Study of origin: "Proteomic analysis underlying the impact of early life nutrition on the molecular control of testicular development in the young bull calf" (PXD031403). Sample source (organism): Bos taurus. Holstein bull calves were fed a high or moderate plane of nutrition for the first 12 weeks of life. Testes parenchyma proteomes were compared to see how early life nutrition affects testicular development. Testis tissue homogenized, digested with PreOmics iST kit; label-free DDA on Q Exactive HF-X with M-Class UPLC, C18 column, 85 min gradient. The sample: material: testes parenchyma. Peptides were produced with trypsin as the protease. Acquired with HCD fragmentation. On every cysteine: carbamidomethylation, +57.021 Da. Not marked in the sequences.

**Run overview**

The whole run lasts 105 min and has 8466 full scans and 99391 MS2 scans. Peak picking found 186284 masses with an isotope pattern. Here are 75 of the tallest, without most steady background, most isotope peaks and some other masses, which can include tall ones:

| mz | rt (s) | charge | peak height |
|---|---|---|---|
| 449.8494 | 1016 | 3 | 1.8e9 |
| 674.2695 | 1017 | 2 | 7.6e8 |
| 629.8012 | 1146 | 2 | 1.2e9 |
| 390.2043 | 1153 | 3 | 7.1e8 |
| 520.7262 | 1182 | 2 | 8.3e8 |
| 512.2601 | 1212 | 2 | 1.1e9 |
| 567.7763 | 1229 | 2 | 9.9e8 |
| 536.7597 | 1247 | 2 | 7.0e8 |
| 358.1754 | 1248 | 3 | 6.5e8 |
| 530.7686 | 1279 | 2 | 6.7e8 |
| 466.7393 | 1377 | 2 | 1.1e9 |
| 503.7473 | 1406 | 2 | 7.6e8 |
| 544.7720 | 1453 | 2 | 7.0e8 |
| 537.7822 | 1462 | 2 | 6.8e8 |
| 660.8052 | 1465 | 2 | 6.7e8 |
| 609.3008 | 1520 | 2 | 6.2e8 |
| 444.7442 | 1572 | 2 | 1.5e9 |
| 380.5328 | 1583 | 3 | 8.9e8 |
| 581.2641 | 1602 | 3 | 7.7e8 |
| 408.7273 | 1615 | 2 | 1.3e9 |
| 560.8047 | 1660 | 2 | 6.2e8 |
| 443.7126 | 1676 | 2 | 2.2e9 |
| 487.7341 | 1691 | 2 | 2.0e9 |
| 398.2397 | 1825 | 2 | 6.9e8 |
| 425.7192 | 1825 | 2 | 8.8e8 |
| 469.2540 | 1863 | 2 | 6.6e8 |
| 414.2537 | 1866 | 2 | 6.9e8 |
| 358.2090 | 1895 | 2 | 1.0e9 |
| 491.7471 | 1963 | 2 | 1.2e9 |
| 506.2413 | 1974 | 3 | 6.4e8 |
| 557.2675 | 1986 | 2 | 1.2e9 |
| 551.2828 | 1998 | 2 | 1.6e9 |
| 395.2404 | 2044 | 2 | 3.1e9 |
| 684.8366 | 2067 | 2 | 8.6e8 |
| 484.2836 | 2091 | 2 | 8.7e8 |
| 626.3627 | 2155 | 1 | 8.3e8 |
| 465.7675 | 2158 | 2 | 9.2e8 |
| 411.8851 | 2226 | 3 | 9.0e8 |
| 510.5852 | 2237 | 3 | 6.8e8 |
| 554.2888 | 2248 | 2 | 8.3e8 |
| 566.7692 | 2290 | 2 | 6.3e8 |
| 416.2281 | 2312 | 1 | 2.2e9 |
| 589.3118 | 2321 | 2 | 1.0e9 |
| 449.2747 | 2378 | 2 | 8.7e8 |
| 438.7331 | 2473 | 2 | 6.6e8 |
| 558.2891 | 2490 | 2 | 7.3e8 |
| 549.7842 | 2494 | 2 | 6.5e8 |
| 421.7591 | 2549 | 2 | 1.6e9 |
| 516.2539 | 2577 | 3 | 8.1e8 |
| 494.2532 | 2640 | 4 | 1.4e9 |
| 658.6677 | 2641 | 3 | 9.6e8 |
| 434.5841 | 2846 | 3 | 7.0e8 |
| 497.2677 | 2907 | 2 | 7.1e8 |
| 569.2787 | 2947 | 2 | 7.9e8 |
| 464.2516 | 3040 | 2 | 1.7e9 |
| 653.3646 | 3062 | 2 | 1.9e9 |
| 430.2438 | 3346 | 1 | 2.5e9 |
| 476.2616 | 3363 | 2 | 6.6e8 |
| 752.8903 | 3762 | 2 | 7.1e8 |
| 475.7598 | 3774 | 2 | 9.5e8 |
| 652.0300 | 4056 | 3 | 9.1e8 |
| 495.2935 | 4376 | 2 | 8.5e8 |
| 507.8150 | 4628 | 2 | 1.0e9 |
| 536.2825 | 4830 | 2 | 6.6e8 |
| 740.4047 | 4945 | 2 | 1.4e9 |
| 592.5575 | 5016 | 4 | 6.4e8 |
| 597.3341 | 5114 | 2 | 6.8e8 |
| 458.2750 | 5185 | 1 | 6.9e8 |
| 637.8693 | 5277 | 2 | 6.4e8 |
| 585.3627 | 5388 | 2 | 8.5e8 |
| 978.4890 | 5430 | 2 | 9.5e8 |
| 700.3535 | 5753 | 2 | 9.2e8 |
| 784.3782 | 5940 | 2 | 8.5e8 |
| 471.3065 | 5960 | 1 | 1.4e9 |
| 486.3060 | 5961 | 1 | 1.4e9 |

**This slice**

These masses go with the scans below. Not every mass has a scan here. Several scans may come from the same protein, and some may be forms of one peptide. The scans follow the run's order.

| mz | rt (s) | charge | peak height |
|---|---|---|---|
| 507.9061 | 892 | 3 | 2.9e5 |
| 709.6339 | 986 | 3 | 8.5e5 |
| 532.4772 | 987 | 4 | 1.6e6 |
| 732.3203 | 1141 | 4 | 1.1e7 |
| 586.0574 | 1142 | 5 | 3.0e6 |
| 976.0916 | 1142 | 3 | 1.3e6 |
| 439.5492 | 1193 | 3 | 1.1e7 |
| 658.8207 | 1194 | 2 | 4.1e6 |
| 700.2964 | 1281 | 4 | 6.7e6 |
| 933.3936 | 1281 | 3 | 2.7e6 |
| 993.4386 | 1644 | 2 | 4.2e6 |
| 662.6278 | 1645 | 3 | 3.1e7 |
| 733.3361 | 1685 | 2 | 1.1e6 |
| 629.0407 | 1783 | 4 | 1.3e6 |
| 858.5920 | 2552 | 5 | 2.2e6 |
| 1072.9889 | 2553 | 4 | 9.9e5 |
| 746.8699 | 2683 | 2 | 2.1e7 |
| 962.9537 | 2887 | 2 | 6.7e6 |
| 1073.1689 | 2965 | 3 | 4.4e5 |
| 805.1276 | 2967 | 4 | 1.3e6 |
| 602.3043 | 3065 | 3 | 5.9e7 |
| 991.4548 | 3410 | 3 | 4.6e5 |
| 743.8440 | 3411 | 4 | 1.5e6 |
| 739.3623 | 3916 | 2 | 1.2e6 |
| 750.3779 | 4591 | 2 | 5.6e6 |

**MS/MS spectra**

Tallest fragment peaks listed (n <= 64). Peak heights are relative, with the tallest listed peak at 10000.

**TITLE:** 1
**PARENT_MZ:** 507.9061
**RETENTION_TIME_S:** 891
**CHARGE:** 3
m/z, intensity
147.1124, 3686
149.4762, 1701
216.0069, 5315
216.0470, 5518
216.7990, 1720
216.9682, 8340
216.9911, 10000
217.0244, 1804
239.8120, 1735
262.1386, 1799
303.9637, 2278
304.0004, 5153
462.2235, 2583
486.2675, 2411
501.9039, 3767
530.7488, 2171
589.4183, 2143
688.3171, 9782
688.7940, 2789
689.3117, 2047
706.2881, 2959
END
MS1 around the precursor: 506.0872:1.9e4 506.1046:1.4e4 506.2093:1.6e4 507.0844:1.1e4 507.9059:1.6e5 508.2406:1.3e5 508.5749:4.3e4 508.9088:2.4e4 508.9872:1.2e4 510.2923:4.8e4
ID: RLSESDKEDEADK
Certainty: very high, 99%
From: A-kinase anchoring protein 12 (AKAP12, A0A3Q1MSB2)
Ions assigned:
147.1124: y1 +K
262.1386: y2 +D
462.2235: y4 +EA
706.2881: y6 +ED
486.2675: b4
688.3171: b6 +SD
530.7488: b9^2 +KED
501.9039: precursor-18^3

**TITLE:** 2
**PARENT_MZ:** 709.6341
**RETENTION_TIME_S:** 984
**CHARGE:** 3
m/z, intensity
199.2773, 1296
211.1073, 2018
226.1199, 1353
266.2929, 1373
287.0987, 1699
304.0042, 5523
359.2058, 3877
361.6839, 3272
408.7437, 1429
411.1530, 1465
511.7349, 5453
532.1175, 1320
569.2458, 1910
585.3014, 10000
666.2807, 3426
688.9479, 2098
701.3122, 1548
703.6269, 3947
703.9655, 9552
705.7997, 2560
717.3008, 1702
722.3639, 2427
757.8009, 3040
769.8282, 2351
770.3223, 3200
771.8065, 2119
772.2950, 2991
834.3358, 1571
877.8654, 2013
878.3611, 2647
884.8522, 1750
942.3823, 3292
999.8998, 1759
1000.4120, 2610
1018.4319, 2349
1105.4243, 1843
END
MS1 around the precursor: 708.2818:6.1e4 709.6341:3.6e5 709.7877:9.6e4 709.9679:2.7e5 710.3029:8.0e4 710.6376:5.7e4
ID: KDESEGAGESDGAGDHPEPSR
Certainty: very high, 99%
From: A-kinase anchoring protein 12 (AKAP12, A0A3Q1MSB2)
Ions assigned:
359.2058: y3 +PSR
585.3014: y5 +PE
722.3639: y6 +H
361.6839: y6^2
511.7349: y10^2
569.2458: y11^2 +D
705.7997: y14^2 +GES
769.8282: y16^2 +GA
834.3358: y17^2 +E
877.8654: y18^2 +S
942.3823: y19^2 +E
999.8998: y20^2 +D
717.3008: b7
1105.4243: b11
771.8065: b16^2
884.8522: b18^2 +PE
226.1199: b2-18
703.6269: precursor-18^3
703.9655: precursor-17^3
878.3611: y18^2+i

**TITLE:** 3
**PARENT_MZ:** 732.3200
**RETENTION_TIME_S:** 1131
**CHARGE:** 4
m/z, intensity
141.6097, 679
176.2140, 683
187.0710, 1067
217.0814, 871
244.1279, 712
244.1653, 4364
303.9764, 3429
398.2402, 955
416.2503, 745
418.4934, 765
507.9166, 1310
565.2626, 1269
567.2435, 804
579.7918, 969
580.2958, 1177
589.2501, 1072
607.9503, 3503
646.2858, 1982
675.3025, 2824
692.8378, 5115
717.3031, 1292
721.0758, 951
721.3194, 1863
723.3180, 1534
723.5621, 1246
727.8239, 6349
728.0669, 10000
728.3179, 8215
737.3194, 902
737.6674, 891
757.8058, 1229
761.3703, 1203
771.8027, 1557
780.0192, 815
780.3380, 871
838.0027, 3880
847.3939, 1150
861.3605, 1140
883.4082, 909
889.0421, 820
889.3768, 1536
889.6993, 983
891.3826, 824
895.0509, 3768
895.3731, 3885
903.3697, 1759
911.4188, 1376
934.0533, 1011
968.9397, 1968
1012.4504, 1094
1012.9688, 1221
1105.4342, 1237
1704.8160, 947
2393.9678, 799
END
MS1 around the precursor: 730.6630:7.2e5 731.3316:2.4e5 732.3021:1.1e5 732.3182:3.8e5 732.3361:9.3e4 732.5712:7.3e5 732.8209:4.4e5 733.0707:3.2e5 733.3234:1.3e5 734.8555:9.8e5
Compared with scan 2, the neutral mass is about 799.37 Da heavier. Shared peaks include that scan's b7, b11 and b16^2. Shifted by that mass, divided by the ion's charge: that scan's y6^2 to 761.3703 (y14^2 here), y10^2 to 911.4188 (y18^2 here), y11^2 to 968.9397 (y19^2 here).
ID: KDESEGAGESDGAGDHPEPSRETGDATPK
Certainty: very high, 99%
From: A-kinase anchoring protein 12 (AKAP12, A0A3Q1MSB2)
Ions assigned:
244.1653: y2 +PK
416.2503: y4 +AT
579.7918: y11^2
692.8378: y13^2 +PE
761.3703: y14^2 +H
507.9166: y14^3
847.3939: y16^2 +GD
565.2626: y16^3
911.4188: y18^2 +GA
607.9503: y18^3
968.9397: y19^2 +D
646.2858: y19^3
1012.4504: y20^2 +S
675.3025: y20^3
737.3194: y22^3 +GE
780.0192: y24^3 +GA
244.1279: b2 +KD
589.2501: b5 +ESE
717.3031: b7 +GA
903.3697: b9 +GE
1105.4342: b11 +SD
771.8027: b16^2
780.3380: b23^3
861.3605: b26^3 +GDA
895.0509: b27^3 +T
398.2402: y4-18
727.8239: precursor-18^4
728.0669: precursor-17^4
187.0710: internal EG
217.0814: internal ES
580.2958: y11^2+i
728.3179: precursor-17^4+i

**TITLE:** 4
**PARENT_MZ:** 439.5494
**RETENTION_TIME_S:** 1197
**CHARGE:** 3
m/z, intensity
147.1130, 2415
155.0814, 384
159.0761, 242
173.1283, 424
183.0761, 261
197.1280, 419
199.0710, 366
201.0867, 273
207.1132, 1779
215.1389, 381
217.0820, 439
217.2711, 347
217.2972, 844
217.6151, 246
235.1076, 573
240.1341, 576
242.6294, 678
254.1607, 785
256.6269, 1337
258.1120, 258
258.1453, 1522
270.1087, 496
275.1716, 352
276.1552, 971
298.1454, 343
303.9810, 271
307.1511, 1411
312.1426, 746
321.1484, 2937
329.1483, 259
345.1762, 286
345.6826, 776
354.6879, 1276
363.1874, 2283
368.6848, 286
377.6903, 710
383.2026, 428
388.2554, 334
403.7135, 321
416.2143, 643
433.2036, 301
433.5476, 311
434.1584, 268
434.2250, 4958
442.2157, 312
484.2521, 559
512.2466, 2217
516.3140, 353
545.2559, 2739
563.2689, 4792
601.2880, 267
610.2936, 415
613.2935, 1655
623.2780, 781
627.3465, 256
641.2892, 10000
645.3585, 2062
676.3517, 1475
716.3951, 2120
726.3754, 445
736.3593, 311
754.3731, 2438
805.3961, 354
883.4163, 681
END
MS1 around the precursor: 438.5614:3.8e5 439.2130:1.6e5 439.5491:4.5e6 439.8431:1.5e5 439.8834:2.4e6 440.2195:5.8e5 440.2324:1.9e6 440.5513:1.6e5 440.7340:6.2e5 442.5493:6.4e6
ID: PREEELEASEK
Certainty: very high, 99%
From: A-kinase anchoring protein 12 (AKAP12, A0A3Q1MSB2)
Ions assigned:
147.1130: y1 +K
276.1552: y2 +E
363.1874: y3 +S
434.2250: y4 +A
217.6151: y4^2
563.2689: y5 +E
676.3517: y6 +L
805.3961: y7 +E
610.2936: y10^2 +REE
254.1607: b2 +PR
383.2026: b3 +E
512.2466: b4 +E
256.6269: b4^2
641.2892: b5 +E
321.1484: b5^2
754.3731: b6 +L
377.6903: b6^2
883.4163: b7 +E
442.2157: b7^2
258.1453: y2-18
345.1762: y3-18
416.2143: y4-18
545.2559: y5-18
601.2880: y10-18^2
623.2780: b5-18
312.1426: b5-18^2
736.3593: b6-18
368.6848: b6-18^2
433.2036: b7-18^2
484.2521: a4
613.2935: a5
726.3754: a6
433.5476: precursor-18^3
159.0761: internal AS
183.0761: internal EA-18
199.0710: internal SE-18
201.0867: internal EA
217.0820: internal SE

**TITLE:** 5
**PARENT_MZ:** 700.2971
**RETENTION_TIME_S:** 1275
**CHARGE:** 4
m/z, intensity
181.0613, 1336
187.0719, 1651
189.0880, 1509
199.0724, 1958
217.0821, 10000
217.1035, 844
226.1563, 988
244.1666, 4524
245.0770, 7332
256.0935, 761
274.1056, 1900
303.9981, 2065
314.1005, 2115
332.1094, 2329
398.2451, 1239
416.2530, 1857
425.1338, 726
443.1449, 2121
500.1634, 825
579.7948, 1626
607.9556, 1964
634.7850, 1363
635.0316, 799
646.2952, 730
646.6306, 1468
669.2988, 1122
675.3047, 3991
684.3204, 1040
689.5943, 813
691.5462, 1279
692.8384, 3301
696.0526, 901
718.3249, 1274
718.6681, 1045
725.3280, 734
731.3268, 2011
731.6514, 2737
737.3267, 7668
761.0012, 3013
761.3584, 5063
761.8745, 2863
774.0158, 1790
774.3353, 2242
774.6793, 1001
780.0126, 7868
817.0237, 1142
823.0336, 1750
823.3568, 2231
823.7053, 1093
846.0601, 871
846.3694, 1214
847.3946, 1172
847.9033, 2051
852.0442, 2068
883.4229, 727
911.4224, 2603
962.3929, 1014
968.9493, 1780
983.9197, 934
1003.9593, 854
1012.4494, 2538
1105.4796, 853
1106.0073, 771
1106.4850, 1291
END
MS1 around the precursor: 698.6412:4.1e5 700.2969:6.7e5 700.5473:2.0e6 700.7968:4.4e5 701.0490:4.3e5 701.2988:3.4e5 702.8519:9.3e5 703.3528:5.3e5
Relative to scan 3, the neutral mass is about 128.09 Da lighter. Recurring here: that scan's y18^2, y18^3, y19^2, y19^3, y20^2, y20^3, y22^3 and y24^3.
ID: DESEGAGESDGAGDHPEPSRETGDATPK
Certainty: very high, 99%
From: A-kinase anchoring protein 12 (AKAP12, A0A3Q1MSB2)
Ions assigned:
244.1666: y2 +PK
416.2530: y4 +AT
579.7948: y11^2
692.8384: y13^2 +PE
761.3584: y14^2 +H
847.3946: y16^2 +GD
911.4224: y18^2 +GA
607.9556: y18^3
968.9493: y19^2 +D
646.2952: y19^3
1012.4494: y20^2 +S
675.3047: y20^3
718.3249: y21^3 +E
1105.4796: y22^2 +G
737.3267: y22^3
761.0012: y23^3 +A
780.0126: y24^3 +G
823.0336: y25^3 +E
852.0442: y26^3 +S
245.0770: b2 +DE
332.1094: b3 +S
226.1563: y2-18
398.2451: y4-18
684.3204: y13-17^2
314.1005: b3-18
443.1449: b4-18
500.1634: b5-18
217.0821: a2
696.0526: precursor-17^4
187.0719: internal EG
256.0935: internal SEG-18
274.1056: internal SEG
646.6306: y19^3+i
847.9033: y16^2+i

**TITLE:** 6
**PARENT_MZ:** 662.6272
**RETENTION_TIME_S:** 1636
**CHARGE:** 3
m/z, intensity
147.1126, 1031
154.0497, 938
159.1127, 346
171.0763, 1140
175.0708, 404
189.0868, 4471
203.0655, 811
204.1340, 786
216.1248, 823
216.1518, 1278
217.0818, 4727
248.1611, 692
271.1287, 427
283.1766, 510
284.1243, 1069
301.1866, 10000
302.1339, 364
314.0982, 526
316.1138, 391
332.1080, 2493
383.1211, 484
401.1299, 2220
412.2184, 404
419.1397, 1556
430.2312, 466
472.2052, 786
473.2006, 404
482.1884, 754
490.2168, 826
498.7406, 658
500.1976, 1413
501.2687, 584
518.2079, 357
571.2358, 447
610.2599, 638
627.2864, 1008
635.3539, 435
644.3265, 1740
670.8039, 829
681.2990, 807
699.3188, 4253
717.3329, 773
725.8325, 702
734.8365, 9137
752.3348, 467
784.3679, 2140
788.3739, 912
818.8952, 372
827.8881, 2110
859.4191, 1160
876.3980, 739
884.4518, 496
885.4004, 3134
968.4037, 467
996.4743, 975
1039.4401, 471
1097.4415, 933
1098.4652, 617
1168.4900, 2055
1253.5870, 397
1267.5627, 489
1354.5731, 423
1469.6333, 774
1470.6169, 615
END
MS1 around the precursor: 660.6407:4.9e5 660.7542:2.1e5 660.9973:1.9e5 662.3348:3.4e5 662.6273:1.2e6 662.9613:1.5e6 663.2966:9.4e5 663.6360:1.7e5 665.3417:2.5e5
ID: SEDSVAGSGAEHAASEAEPGK
Certainty: very high, 99%
From: A-kinase anchoring protein 12 (AKAP12, A0A3Q1MSB2)
Ions assigned:
147.1126: y1 +K
204.1340: y2 +G
301.1866: y3 +P
430.2312: y4 +E
501.2687: y5 +A
717.3329: y7 +SE
788.3739: y8 +A
859.4191: y9 +A
996.4743: y10 +H
498.7406: y10^2
1253.5870: y13 +GAE
627.2864: y13^2
670.8039: y14^2 +S
699.3188: y15^2 +G
734.8365: y16^2 +A
784.3679: y17^2 +V
827.8881: y18^2 +S
885.4004: y19^2 +D
217.0818: b2 +SE
332.1080: b3 +D
419.1397: b4 +S
518.2079: b5 +V
283.1766: y3-18
412.2184: y4-18
725.8325: y16-18^2
876.3980: y19-18^2
314.0982: b3-18
401.1299: b4-18
500.1976: b5-18
571.2358: b6-18
189.0868: a2
490.2168: a5
175.0708: internal DS-28
203.0655: internal DS
284.1243: internal EPG
302.1339: internal DSV

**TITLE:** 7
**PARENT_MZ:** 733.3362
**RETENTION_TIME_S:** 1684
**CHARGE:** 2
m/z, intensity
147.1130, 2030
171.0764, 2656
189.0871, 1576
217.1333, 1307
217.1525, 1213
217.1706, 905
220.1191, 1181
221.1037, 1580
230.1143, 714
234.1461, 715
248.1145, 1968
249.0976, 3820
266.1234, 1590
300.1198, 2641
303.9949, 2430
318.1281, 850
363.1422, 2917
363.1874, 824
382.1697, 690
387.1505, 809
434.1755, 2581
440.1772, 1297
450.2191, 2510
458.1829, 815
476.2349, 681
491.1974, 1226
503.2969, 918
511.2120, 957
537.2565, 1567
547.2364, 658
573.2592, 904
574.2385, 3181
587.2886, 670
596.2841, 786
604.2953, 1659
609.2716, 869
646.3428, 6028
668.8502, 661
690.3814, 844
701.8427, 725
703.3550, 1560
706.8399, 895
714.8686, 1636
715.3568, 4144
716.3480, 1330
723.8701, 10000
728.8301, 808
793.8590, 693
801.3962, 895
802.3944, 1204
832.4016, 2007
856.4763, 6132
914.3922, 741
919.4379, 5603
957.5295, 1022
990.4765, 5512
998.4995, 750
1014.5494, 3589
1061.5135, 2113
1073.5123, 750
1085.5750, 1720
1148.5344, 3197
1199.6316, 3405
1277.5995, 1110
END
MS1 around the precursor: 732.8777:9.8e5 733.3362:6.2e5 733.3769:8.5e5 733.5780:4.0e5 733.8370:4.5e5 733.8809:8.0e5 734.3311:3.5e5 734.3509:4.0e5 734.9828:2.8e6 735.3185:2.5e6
ID: STESAASEVQEEAK
Certainty: very high, 99%
From: A-kinase anchoring protein 12 (AKAP12, A0A3Q1MSB2)
Ions assigned:
147.1130: y1 +K
476.2349: y4 +EEA
604.2953: y5 +Q
703.3550: y6 +V
832.4016: y7 +E
919.4379: y8 +S
990.4765: y9 +A
1061.5135: y10 +A
1148.5344: y11 +S
1277.5995: y12 +E
189.0871: b2 +ST
318.1281: b3 +E
547.2364: b6 +SAA
171.0764: b2-18
300.1198: b3-18
387.1505: b4-18
458.1829: b5-18
230.1143: internal SAA

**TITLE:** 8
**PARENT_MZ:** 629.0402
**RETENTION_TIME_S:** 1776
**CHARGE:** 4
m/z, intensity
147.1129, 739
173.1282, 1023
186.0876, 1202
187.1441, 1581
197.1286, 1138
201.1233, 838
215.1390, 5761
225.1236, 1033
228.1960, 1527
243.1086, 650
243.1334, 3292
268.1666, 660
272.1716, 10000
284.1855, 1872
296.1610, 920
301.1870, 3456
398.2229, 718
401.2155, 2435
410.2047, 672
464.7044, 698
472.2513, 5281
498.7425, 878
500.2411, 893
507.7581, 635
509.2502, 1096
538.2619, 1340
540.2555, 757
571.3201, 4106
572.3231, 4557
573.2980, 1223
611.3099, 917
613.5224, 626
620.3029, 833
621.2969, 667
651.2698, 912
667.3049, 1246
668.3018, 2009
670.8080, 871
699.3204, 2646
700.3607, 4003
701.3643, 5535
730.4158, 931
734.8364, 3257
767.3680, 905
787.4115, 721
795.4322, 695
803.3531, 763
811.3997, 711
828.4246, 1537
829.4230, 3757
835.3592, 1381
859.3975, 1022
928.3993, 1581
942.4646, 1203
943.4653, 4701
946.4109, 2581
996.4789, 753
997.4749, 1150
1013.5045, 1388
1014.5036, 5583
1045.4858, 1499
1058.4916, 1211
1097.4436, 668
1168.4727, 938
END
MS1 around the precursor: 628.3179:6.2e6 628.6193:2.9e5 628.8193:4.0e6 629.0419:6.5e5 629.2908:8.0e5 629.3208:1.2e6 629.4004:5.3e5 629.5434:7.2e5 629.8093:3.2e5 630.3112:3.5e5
Compared with scan 6, the neutral mass is about 527.27 Da heavier. The peaks in common include scan 6's y1, y3, y10, y10^2, y14^2, y15^2 and y16^2. Moved by the same mass: scan 6's b4 to 946.4109 (b8 here), b5 to 1045.4858 (b9 here).
ID: LEERSEDSVAGSGAEHAASEAEPGK
Certainty: high, 90%
From: A-kinase anchoring protein 12 (AKAP12, A0A3Q1MSB2)
Ions assigned:
147.1129: y1 +K
301.1870: y3 +PG
996.4789: y10
498.7425: y10^2
670.8080: y14^2
699.3204: y15^2 +G
734.8364: y16^2 +A
243.1334: b2 +LE
946.4109: b8
1045.4858: b9 +V
225.1236: b2-18
928.3993: b8-18
464.7044: b8-18^2
215.1390: a2

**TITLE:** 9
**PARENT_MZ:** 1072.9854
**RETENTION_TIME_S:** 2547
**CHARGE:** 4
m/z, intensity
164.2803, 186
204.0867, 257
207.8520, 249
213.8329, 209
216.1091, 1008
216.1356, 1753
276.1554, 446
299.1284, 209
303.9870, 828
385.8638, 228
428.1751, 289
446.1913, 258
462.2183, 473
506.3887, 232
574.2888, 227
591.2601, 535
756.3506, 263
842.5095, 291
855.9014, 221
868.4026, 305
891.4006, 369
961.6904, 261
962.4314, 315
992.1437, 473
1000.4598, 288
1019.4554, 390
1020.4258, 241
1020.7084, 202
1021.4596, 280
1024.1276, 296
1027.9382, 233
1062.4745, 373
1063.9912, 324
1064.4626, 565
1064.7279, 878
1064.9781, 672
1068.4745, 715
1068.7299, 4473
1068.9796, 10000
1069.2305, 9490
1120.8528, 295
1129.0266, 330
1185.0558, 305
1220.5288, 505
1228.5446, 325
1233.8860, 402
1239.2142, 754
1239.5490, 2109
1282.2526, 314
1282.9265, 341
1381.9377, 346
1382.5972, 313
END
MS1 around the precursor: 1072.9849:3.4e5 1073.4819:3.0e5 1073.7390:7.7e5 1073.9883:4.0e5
ID: QSTEKPEEAPQREPSCAEISLQTESGQAAEEGKDEGEEK
Certainty: high, 90%
From: A-kinase anchoring protein 12 (AKAP12, A0A3Q1MSB2)
Ions assigned:
276.1554: y2 +EK
462.2183: y4 +GE
591.2601: y5 +E
891.4006: y8 +GKD
1220.5288: y11 +AEE
1120.8528: y31^3
1239.2142: y34^3 +PEE
446.1913: b4
574.2888: b5 +K
1000.4598: b9
1027.9382: b18^2
428.1751: b4-18
1019.4554: b18-17^2
1068.4745: precursor-18^4
1068.7299: precursor-17^4
1068.9796: precursor-17^4+i
1069.2305: precursor-17^4+2i
1239.5490: y34^3+i

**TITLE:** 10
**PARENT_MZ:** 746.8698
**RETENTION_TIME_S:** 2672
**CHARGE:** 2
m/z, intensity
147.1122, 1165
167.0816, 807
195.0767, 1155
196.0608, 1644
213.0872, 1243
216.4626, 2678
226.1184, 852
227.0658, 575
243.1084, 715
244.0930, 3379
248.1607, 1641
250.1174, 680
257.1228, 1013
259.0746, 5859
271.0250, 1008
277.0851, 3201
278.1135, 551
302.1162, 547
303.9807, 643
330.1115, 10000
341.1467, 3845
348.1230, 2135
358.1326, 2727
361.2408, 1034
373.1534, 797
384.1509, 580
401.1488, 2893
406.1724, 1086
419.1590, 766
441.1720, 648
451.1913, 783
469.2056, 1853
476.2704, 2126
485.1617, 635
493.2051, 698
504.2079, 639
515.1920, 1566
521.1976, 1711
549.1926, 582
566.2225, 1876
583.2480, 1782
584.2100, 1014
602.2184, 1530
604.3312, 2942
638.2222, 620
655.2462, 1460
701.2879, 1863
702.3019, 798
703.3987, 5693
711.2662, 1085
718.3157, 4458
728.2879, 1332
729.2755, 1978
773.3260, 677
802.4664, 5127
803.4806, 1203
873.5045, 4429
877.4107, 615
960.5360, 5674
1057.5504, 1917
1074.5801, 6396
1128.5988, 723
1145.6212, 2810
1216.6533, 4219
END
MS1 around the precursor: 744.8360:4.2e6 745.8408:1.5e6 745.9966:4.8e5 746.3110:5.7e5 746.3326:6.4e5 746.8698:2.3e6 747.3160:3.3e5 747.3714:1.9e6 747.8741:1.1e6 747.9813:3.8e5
ID: EM(+15.99)AANSAVVQDITK
Certainty: very high, 99%
From: A-kinase anchoring protein 12 (AKAP12, A0A3Q1MSB2)
Ions assigned:
147.1122: y1 +K
248.1607: y2 +T
361.2408: y3 +I
476.2704: y4 +D
604.3312: y5 +Q
703.3987: y6 +V
802.4664: y7 +V
873.5045: y8 +A
960.5360: y9 +S
1074.5801: y10 +N
1145.6212: y11 +A
1216.6533: y12 +A
277.0851: b2 +EM(+15.99)
348.1230: b3 +A
419.1590: b4 +A
1057.5504: y10-17
1128.5988: y11-17
213.0872: b2-64
259.0746: b2-18
330.1115: b3-18
401.1488: b4-18
469.2056: b5-64
515.1920: b5-18
602.2184: b6-18
244.0930: internal QD
257.1228: internal AAN

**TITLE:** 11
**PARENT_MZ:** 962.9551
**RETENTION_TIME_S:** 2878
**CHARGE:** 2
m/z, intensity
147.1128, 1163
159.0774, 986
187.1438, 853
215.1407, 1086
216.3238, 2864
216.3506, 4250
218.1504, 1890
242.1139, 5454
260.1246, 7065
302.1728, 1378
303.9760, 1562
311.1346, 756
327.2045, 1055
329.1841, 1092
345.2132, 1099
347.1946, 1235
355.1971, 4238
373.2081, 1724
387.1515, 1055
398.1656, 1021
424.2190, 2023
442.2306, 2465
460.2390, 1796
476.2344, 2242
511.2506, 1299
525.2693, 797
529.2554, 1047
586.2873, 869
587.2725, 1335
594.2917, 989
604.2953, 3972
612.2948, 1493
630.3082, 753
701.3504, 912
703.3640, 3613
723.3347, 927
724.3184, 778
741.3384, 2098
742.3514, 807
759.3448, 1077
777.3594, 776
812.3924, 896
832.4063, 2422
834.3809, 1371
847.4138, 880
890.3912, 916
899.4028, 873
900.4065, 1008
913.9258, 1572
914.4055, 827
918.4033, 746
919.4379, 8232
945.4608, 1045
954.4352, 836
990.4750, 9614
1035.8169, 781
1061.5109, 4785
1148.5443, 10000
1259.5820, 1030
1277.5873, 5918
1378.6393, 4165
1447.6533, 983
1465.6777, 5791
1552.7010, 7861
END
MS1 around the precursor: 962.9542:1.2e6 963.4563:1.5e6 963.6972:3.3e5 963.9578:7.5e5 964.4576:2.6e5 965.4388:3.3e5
Against scan 7, the neutral mass is about 459.24 Da heavier. Shared peaks include that scan's y5, y6, y7, y8, y9, y10, y11 and y12. Moved by the same mass: scan 7's b3 to 777.3594 (b8 here).
ID: SATLSSTESAASEVQEEAK
Certainty: very high, 99%
From: A-kinase anchoring protein 12 (AKAP12, A0A3Q1MSB2)
Ions assigned:
147.1128: y1 +K
218.1504: y2 +A
347.1946: y3 +E
476.2344: y4 +E
604.2953: y5 +Q
703.3640: y6 +V
832.4063: y7 +E
919.4379: y8 +S
990.4750: y9 +A
1061.5109: y10 +A
1148.5443: y11 +S
1277.5873: y12 +E
1378.6393: y13 +T
1465.6777: y14 +S
1552.7010: y15 +S
159.0774: b2 +SA
260.1246: b3 +T
373.2081: b4 +L
460.2390: b5 +S
777.3594: b8 +STE
329.1841: y3-18
586.2873: y5-18
587.2725: y5-17
1259.5820: y12-18
1447.6533: y14-18
242.1139: b3-18
355.1971: b4-18
442.2306: b5-18
630.3082: b7-18
345.2132: a4
954.4352: precursor-17^2
187.1438: internal TL-28
215.1407: internal TL
302.1728: internal TLS
387.1515: internal QEE

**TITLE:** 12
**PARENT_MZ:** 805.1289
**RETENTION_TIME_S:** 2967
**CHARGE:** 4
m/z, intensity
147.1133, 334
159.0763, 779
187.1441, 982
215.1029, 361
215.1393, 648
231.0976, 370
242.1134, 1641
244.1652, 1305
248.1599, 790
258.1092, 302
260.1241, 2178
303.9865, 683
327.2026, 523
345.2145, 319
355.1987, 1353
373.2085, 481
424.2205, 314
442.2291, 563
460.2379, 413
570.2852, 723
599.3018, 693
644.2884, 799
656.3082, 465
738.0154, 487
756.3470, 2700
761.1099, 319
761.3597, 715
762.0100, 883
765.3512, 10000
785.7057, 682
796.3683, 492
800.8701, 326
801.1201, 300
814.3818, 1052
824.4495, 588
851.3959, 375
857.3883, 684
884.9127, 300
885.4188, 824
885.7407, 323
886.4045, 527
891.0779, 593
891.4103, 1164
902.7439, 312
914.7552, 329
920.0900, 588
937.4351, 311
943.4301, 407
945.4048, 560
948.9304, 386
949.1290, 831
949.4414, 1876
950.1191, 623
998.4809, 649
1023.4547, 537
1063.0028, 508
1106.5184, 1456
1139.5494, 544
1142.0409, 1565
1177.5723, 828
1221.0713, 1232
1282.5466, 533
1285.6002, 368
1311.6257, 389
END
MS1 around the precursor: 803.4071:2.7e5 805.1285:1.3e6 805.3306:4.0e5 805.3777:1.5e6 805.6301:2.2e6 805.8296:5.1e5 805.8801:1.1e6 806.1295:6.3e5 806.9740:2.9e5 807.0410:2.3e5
Relative to scan 11, this peptide measures about 1292.59 Da heavier. Shared peaks include that scan's b2, b3, b4, b5 and y1.
ID: SATLSSTESAASEVQEEAKGN(+0.98)GEEPKPEEPK
Certainty: very high, 98%
From: A-kinase anchoring protein 12 (AKAP12, A0A3Q1MSB2)
Ions assigned:
147.1133: y1 +K
244.1652: y2 +P
599.3018: y5 +PEE
824.4495: y7 +PK
1139.5494: y10 +GEE
570.2852: y10^2
1311.6257: y12 +GN(+0.98)
656.3082: y12^2
884.9127: y16^2
948.9304: y17^2 +Q
998.4809: y18^2 +V
1063.0028: y19^2 +E
1106.5184: y20^2 +S
738.0154: y20^3
1142.0409: y21^2 +A
1177.5723: y22^2 +A
1221.0713: y23^2 +S
814.3818: y23^3
1285.6002: y24^2 +E
857.3883: y24^3
891.0779: y25^3 +T
920.0900: y26^3 +S
159.0763: b2 +SA
260.1241: b3 +T
373.2085: b4 +L
460.2379: b5 +S
242.1134: b3-18
355.1987: b4-18
442.2291: b5-18
345.2145: a4
800.8701: precursor-17^4
187.1441: internal TL-28
215.1393: internal TL
231.0976: internal TE
258.1092: internal QE
801.1201: precursor-17^4+i
891.4103: y25^3+i

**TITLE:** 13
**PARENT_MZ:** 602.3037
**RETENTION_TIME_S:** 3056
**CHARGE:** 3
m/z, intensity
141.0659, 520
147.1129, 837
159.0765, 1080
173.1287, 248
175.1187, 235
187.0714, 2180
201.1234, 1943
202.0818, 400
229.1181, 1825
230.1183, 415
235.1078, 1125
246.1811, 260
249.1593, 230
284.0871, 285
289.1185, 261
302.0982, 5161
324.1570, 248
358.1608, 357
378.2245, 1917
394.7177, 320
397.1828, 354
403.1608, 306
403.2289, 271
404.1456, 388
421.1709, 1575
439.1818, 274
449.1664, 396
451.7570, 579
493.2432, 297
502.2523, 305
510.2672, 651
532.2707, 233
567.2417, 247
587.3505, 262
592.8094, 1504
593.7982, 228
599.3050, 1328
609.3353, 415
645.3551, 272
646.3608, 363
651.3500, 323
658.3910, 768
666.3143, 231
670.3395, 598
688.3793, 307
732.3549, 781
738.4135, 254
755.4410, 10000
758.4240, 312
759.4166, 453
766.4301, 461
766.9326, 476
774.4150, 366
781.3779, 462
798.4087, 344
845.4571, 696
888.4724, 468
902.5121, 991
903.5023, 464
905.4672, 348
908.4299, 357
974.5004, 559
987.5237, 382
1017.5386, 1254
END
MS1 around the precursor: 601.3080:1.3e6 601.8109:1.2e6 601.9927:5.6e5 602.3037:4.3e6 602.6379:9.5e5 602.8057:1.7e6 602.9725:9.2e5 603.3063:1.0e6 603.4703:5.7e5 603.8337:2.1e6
ID: VELPPEDQVQAPPEEK
Certainty: very high, 99%
From: A-kinase anchoring protein 12 (AKAP12, A0A3Q1MSB2)
Ions assigned:
147.1129: y1 +K
502.2523: y4 +PEE
599.3050: y5 +P
670.3395: y6 +A
798.4087: y7 +Q
732.3549: y13^2
229.1181: b2 +VE
908.4299: b8
781.3779: y7-17
201.1234: a2

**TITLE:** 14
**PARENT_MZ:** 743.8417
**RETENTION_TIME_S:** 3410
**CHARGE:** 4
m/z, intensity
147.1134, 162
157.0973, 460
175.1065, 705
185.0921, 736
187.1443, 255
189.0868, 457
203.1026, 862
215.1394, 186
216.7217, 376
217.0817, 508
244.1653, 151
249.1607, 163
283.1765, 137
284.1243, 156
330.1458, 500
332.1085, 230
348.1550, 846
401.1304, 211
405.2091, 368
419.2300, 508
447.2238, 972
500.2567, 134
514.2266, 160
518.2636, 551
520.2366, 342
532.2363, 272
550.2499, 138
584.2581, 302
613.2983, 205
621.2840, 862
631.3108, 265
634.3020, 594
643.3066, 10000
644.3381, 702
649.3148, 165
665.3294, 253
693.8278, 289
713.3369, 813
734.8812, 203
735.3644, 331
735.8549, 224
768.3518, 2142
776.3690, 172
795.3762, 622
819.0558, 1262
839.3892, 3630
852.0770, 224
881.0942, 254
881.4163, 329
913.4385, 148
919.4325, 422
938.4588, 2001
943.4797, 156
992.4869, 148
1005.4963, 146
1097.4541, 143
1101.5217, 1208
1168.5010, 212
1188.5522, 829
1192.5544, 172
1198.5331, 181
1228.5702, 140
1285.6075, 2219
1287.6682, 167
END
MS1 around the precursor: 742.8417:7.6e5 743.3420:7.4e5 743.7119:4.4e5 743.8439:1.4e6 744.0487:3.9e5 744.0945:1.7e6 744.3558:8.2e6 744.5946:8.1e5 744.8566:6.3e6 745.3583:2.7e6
Compared with scan 6, the neutral mass is about 986.48 Da heavier. The peaks in common include that scan's b2 and b3. Shifted by that mass, divided by the ion's charge: scan 6's y3 to 1287.6682 (y11 here), y15^2 to 1192.5544 (y23^2 here).
ID: SEDSVAGSGAEHAASEAEPGKEESWVSIR
Certainty: high, 90%
From: A-kinase anchoring protein 12 (AKAP12, A0A3Q1MSB2)
Ions assigned:
1005.4963: y8
1287.6682: y11 +PGK
644.3381: y11^2
776.3690: y22^3
1192.5544: y23^2 +G
795.3762: y23^3
819.0558: y24^3 +A
852.0770: y25^3 +V
881.0942: y26^3 +S
919.4325: y27^3 +D
217.0817: b2 +SE
332.1085: b3 +D
401.1304: b4-18
189.0868: a2

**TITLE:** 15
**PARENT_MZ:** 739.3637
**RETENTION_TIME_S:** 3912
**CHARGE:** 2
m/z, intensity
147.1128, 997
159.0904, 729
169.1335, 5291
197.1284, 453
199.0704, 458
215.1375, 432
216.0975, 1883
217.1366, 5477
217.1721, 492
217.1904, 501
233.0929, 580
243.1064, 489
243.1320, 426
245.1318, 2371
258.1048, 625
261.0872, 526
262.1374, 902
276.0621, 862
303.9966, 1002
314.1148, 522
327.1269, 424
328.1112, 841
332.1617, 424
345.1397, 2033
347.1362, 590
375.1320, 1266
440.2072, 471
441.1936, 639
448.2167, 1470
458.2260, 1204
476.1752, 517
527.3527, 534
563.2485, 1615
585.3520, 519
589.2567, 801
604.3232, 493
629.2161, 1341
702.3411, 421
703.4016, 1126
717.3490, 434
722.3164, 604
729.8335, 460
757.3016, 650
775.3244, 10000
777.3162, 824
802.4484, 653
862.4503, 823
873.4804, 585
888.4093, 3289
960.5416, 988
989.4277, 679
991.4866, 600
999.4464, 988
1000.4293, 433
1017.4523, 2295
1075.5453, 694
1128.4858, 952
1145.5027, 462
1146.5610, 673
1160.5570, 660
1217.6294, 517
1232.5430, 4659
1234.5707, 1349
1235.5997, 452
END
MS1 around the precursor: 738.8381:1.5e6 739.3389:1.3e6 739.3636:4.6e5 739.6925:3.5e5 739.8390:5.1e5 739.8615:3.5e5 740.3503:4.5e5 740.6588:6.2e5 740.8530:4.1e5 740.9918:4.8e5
ID: EMAAN(+0.98)SAVVQDITK
Certainty: low, 40%
From: A-kinase anchoring protein 12 (AKAP12, A0A3Q1MSB2), if the peptide is right
Ions assigned:
147.1128: y1 +K
604.3232: y5
703.4016: y6 +V
802.4484: y7 +V
960.5416: y9 +SA
1075.5453: y10 +N(+0.98)
1217.6294: y12 +AA
261.0872: b2 +EM
775.3244: b8
314.1148: b3-18
757.3016: b8-18
233.0929: a2
258.1048: internal AAN(+0.98)
345.1397: internal AAN(+0.98)S

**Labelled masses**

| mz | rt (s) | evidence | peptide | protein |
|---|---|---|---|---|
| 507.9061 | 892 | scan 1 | RLSESDKEDEADK | AKAP12 |
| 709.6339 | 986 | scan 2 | KDESEGAGESDGAGDHPEPSR | AKAP12 |
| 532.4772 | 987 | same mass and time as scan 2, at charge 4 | KDESEGAGESDGAGDHPEPSR | AKAP12 |
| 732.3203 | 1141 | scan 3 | KDESEGAGESDGAGDHPEPSRETGDATPK | AKAP12 |
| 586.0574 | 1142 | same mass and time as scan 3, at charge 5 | KDESEGAGESDGAGDHPEPSRETGDATPK | AKAP12 |
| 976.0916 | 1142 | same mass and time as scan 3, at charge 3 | KDESEGAGESDGAGDHPEPSRETGDATPK | AKAP12 |
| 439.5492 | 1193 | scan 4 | PREEELEASEK | AKAP12 |
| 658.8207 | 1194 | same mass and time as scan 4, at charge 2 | PREEELEASEK | AKAP12 |
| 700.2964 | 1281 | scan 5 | DESEGAGESDGAGDHPEPSRETGDATPK | AKAP12 |
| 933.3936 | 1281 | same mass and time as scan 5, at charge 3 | DESEGAGESDGAGDHPEPSRETGDATPK | AKAP12 |
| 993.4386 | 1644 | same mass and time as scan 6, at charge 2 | SEDSVAGSGAEHAASEAEPGK | AKAP12 |
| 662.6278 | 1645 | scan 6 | SEDSVAGSGAEHAASEAEPGK | AKAP12 |
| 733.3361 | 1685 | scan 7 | STESAASEVQEEAK | AKAP12 |
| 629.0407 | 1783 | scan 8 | LEERSEDSVAGSGAEHAASEAEPGK | AKAP12 |
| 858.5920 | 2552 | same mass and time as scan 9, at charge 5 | QSTEKPEEAPQREPSCAEISLQTESGQAAEEGKDEGEEK | AKAP12 |
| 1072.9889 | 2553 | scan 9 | QSTEKPEEAPQREPSCAEISLQTESGQAAEEGKDEGEEK | AKAP12 |
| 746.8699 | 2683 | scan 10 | EM(+15.99)AANSAVVQDITK | AKAP12 |
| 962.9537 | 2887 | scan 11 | SATLSSTESAASEVQEEAK | AKAP12 |
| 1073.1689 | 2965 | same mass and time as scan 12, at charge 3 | SATLSSTESAASEVQEEAKGN(+0.98)GEEPKPEEPK | AKAP12 |
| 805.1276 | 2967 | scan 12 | SATLSSTESAASEVQEEAKGN(+0.98)GEEPKPEEPK | AKAP12 |
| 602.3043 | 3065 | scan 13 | VELPPEDQVQAPPEEK | AKAP12 |
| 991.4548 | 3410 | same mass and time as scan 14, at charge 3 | SEDSVAGSGAEHAASEAEPGKEESWVSIR | AKAP12 |
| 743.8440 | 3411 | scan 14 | SEDSVAGSGAEHAASEAEPGKEESWVSIR | AKAP12 |
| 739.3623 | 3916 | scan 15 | EMAAN(+0.98)SAVVQDITK (only a guess) | AKAP12, if the peptide is right |
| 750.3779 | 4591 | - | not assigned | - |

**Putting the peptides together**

- Scans 1, 2, 3, 4, 5, 6, 7, 8, 9, 10, 11, 12, 13 and 14: 14 peptides of A-kinase anchoring protein 12 (AKAP12, A0A3Q1MSB2). These scans cover residues 109-122, 189-217, 223-261, 305-315, 358-373, 600-612, 615-645 and 751-783 of its 1740 residues. Scan 15 may belong here too.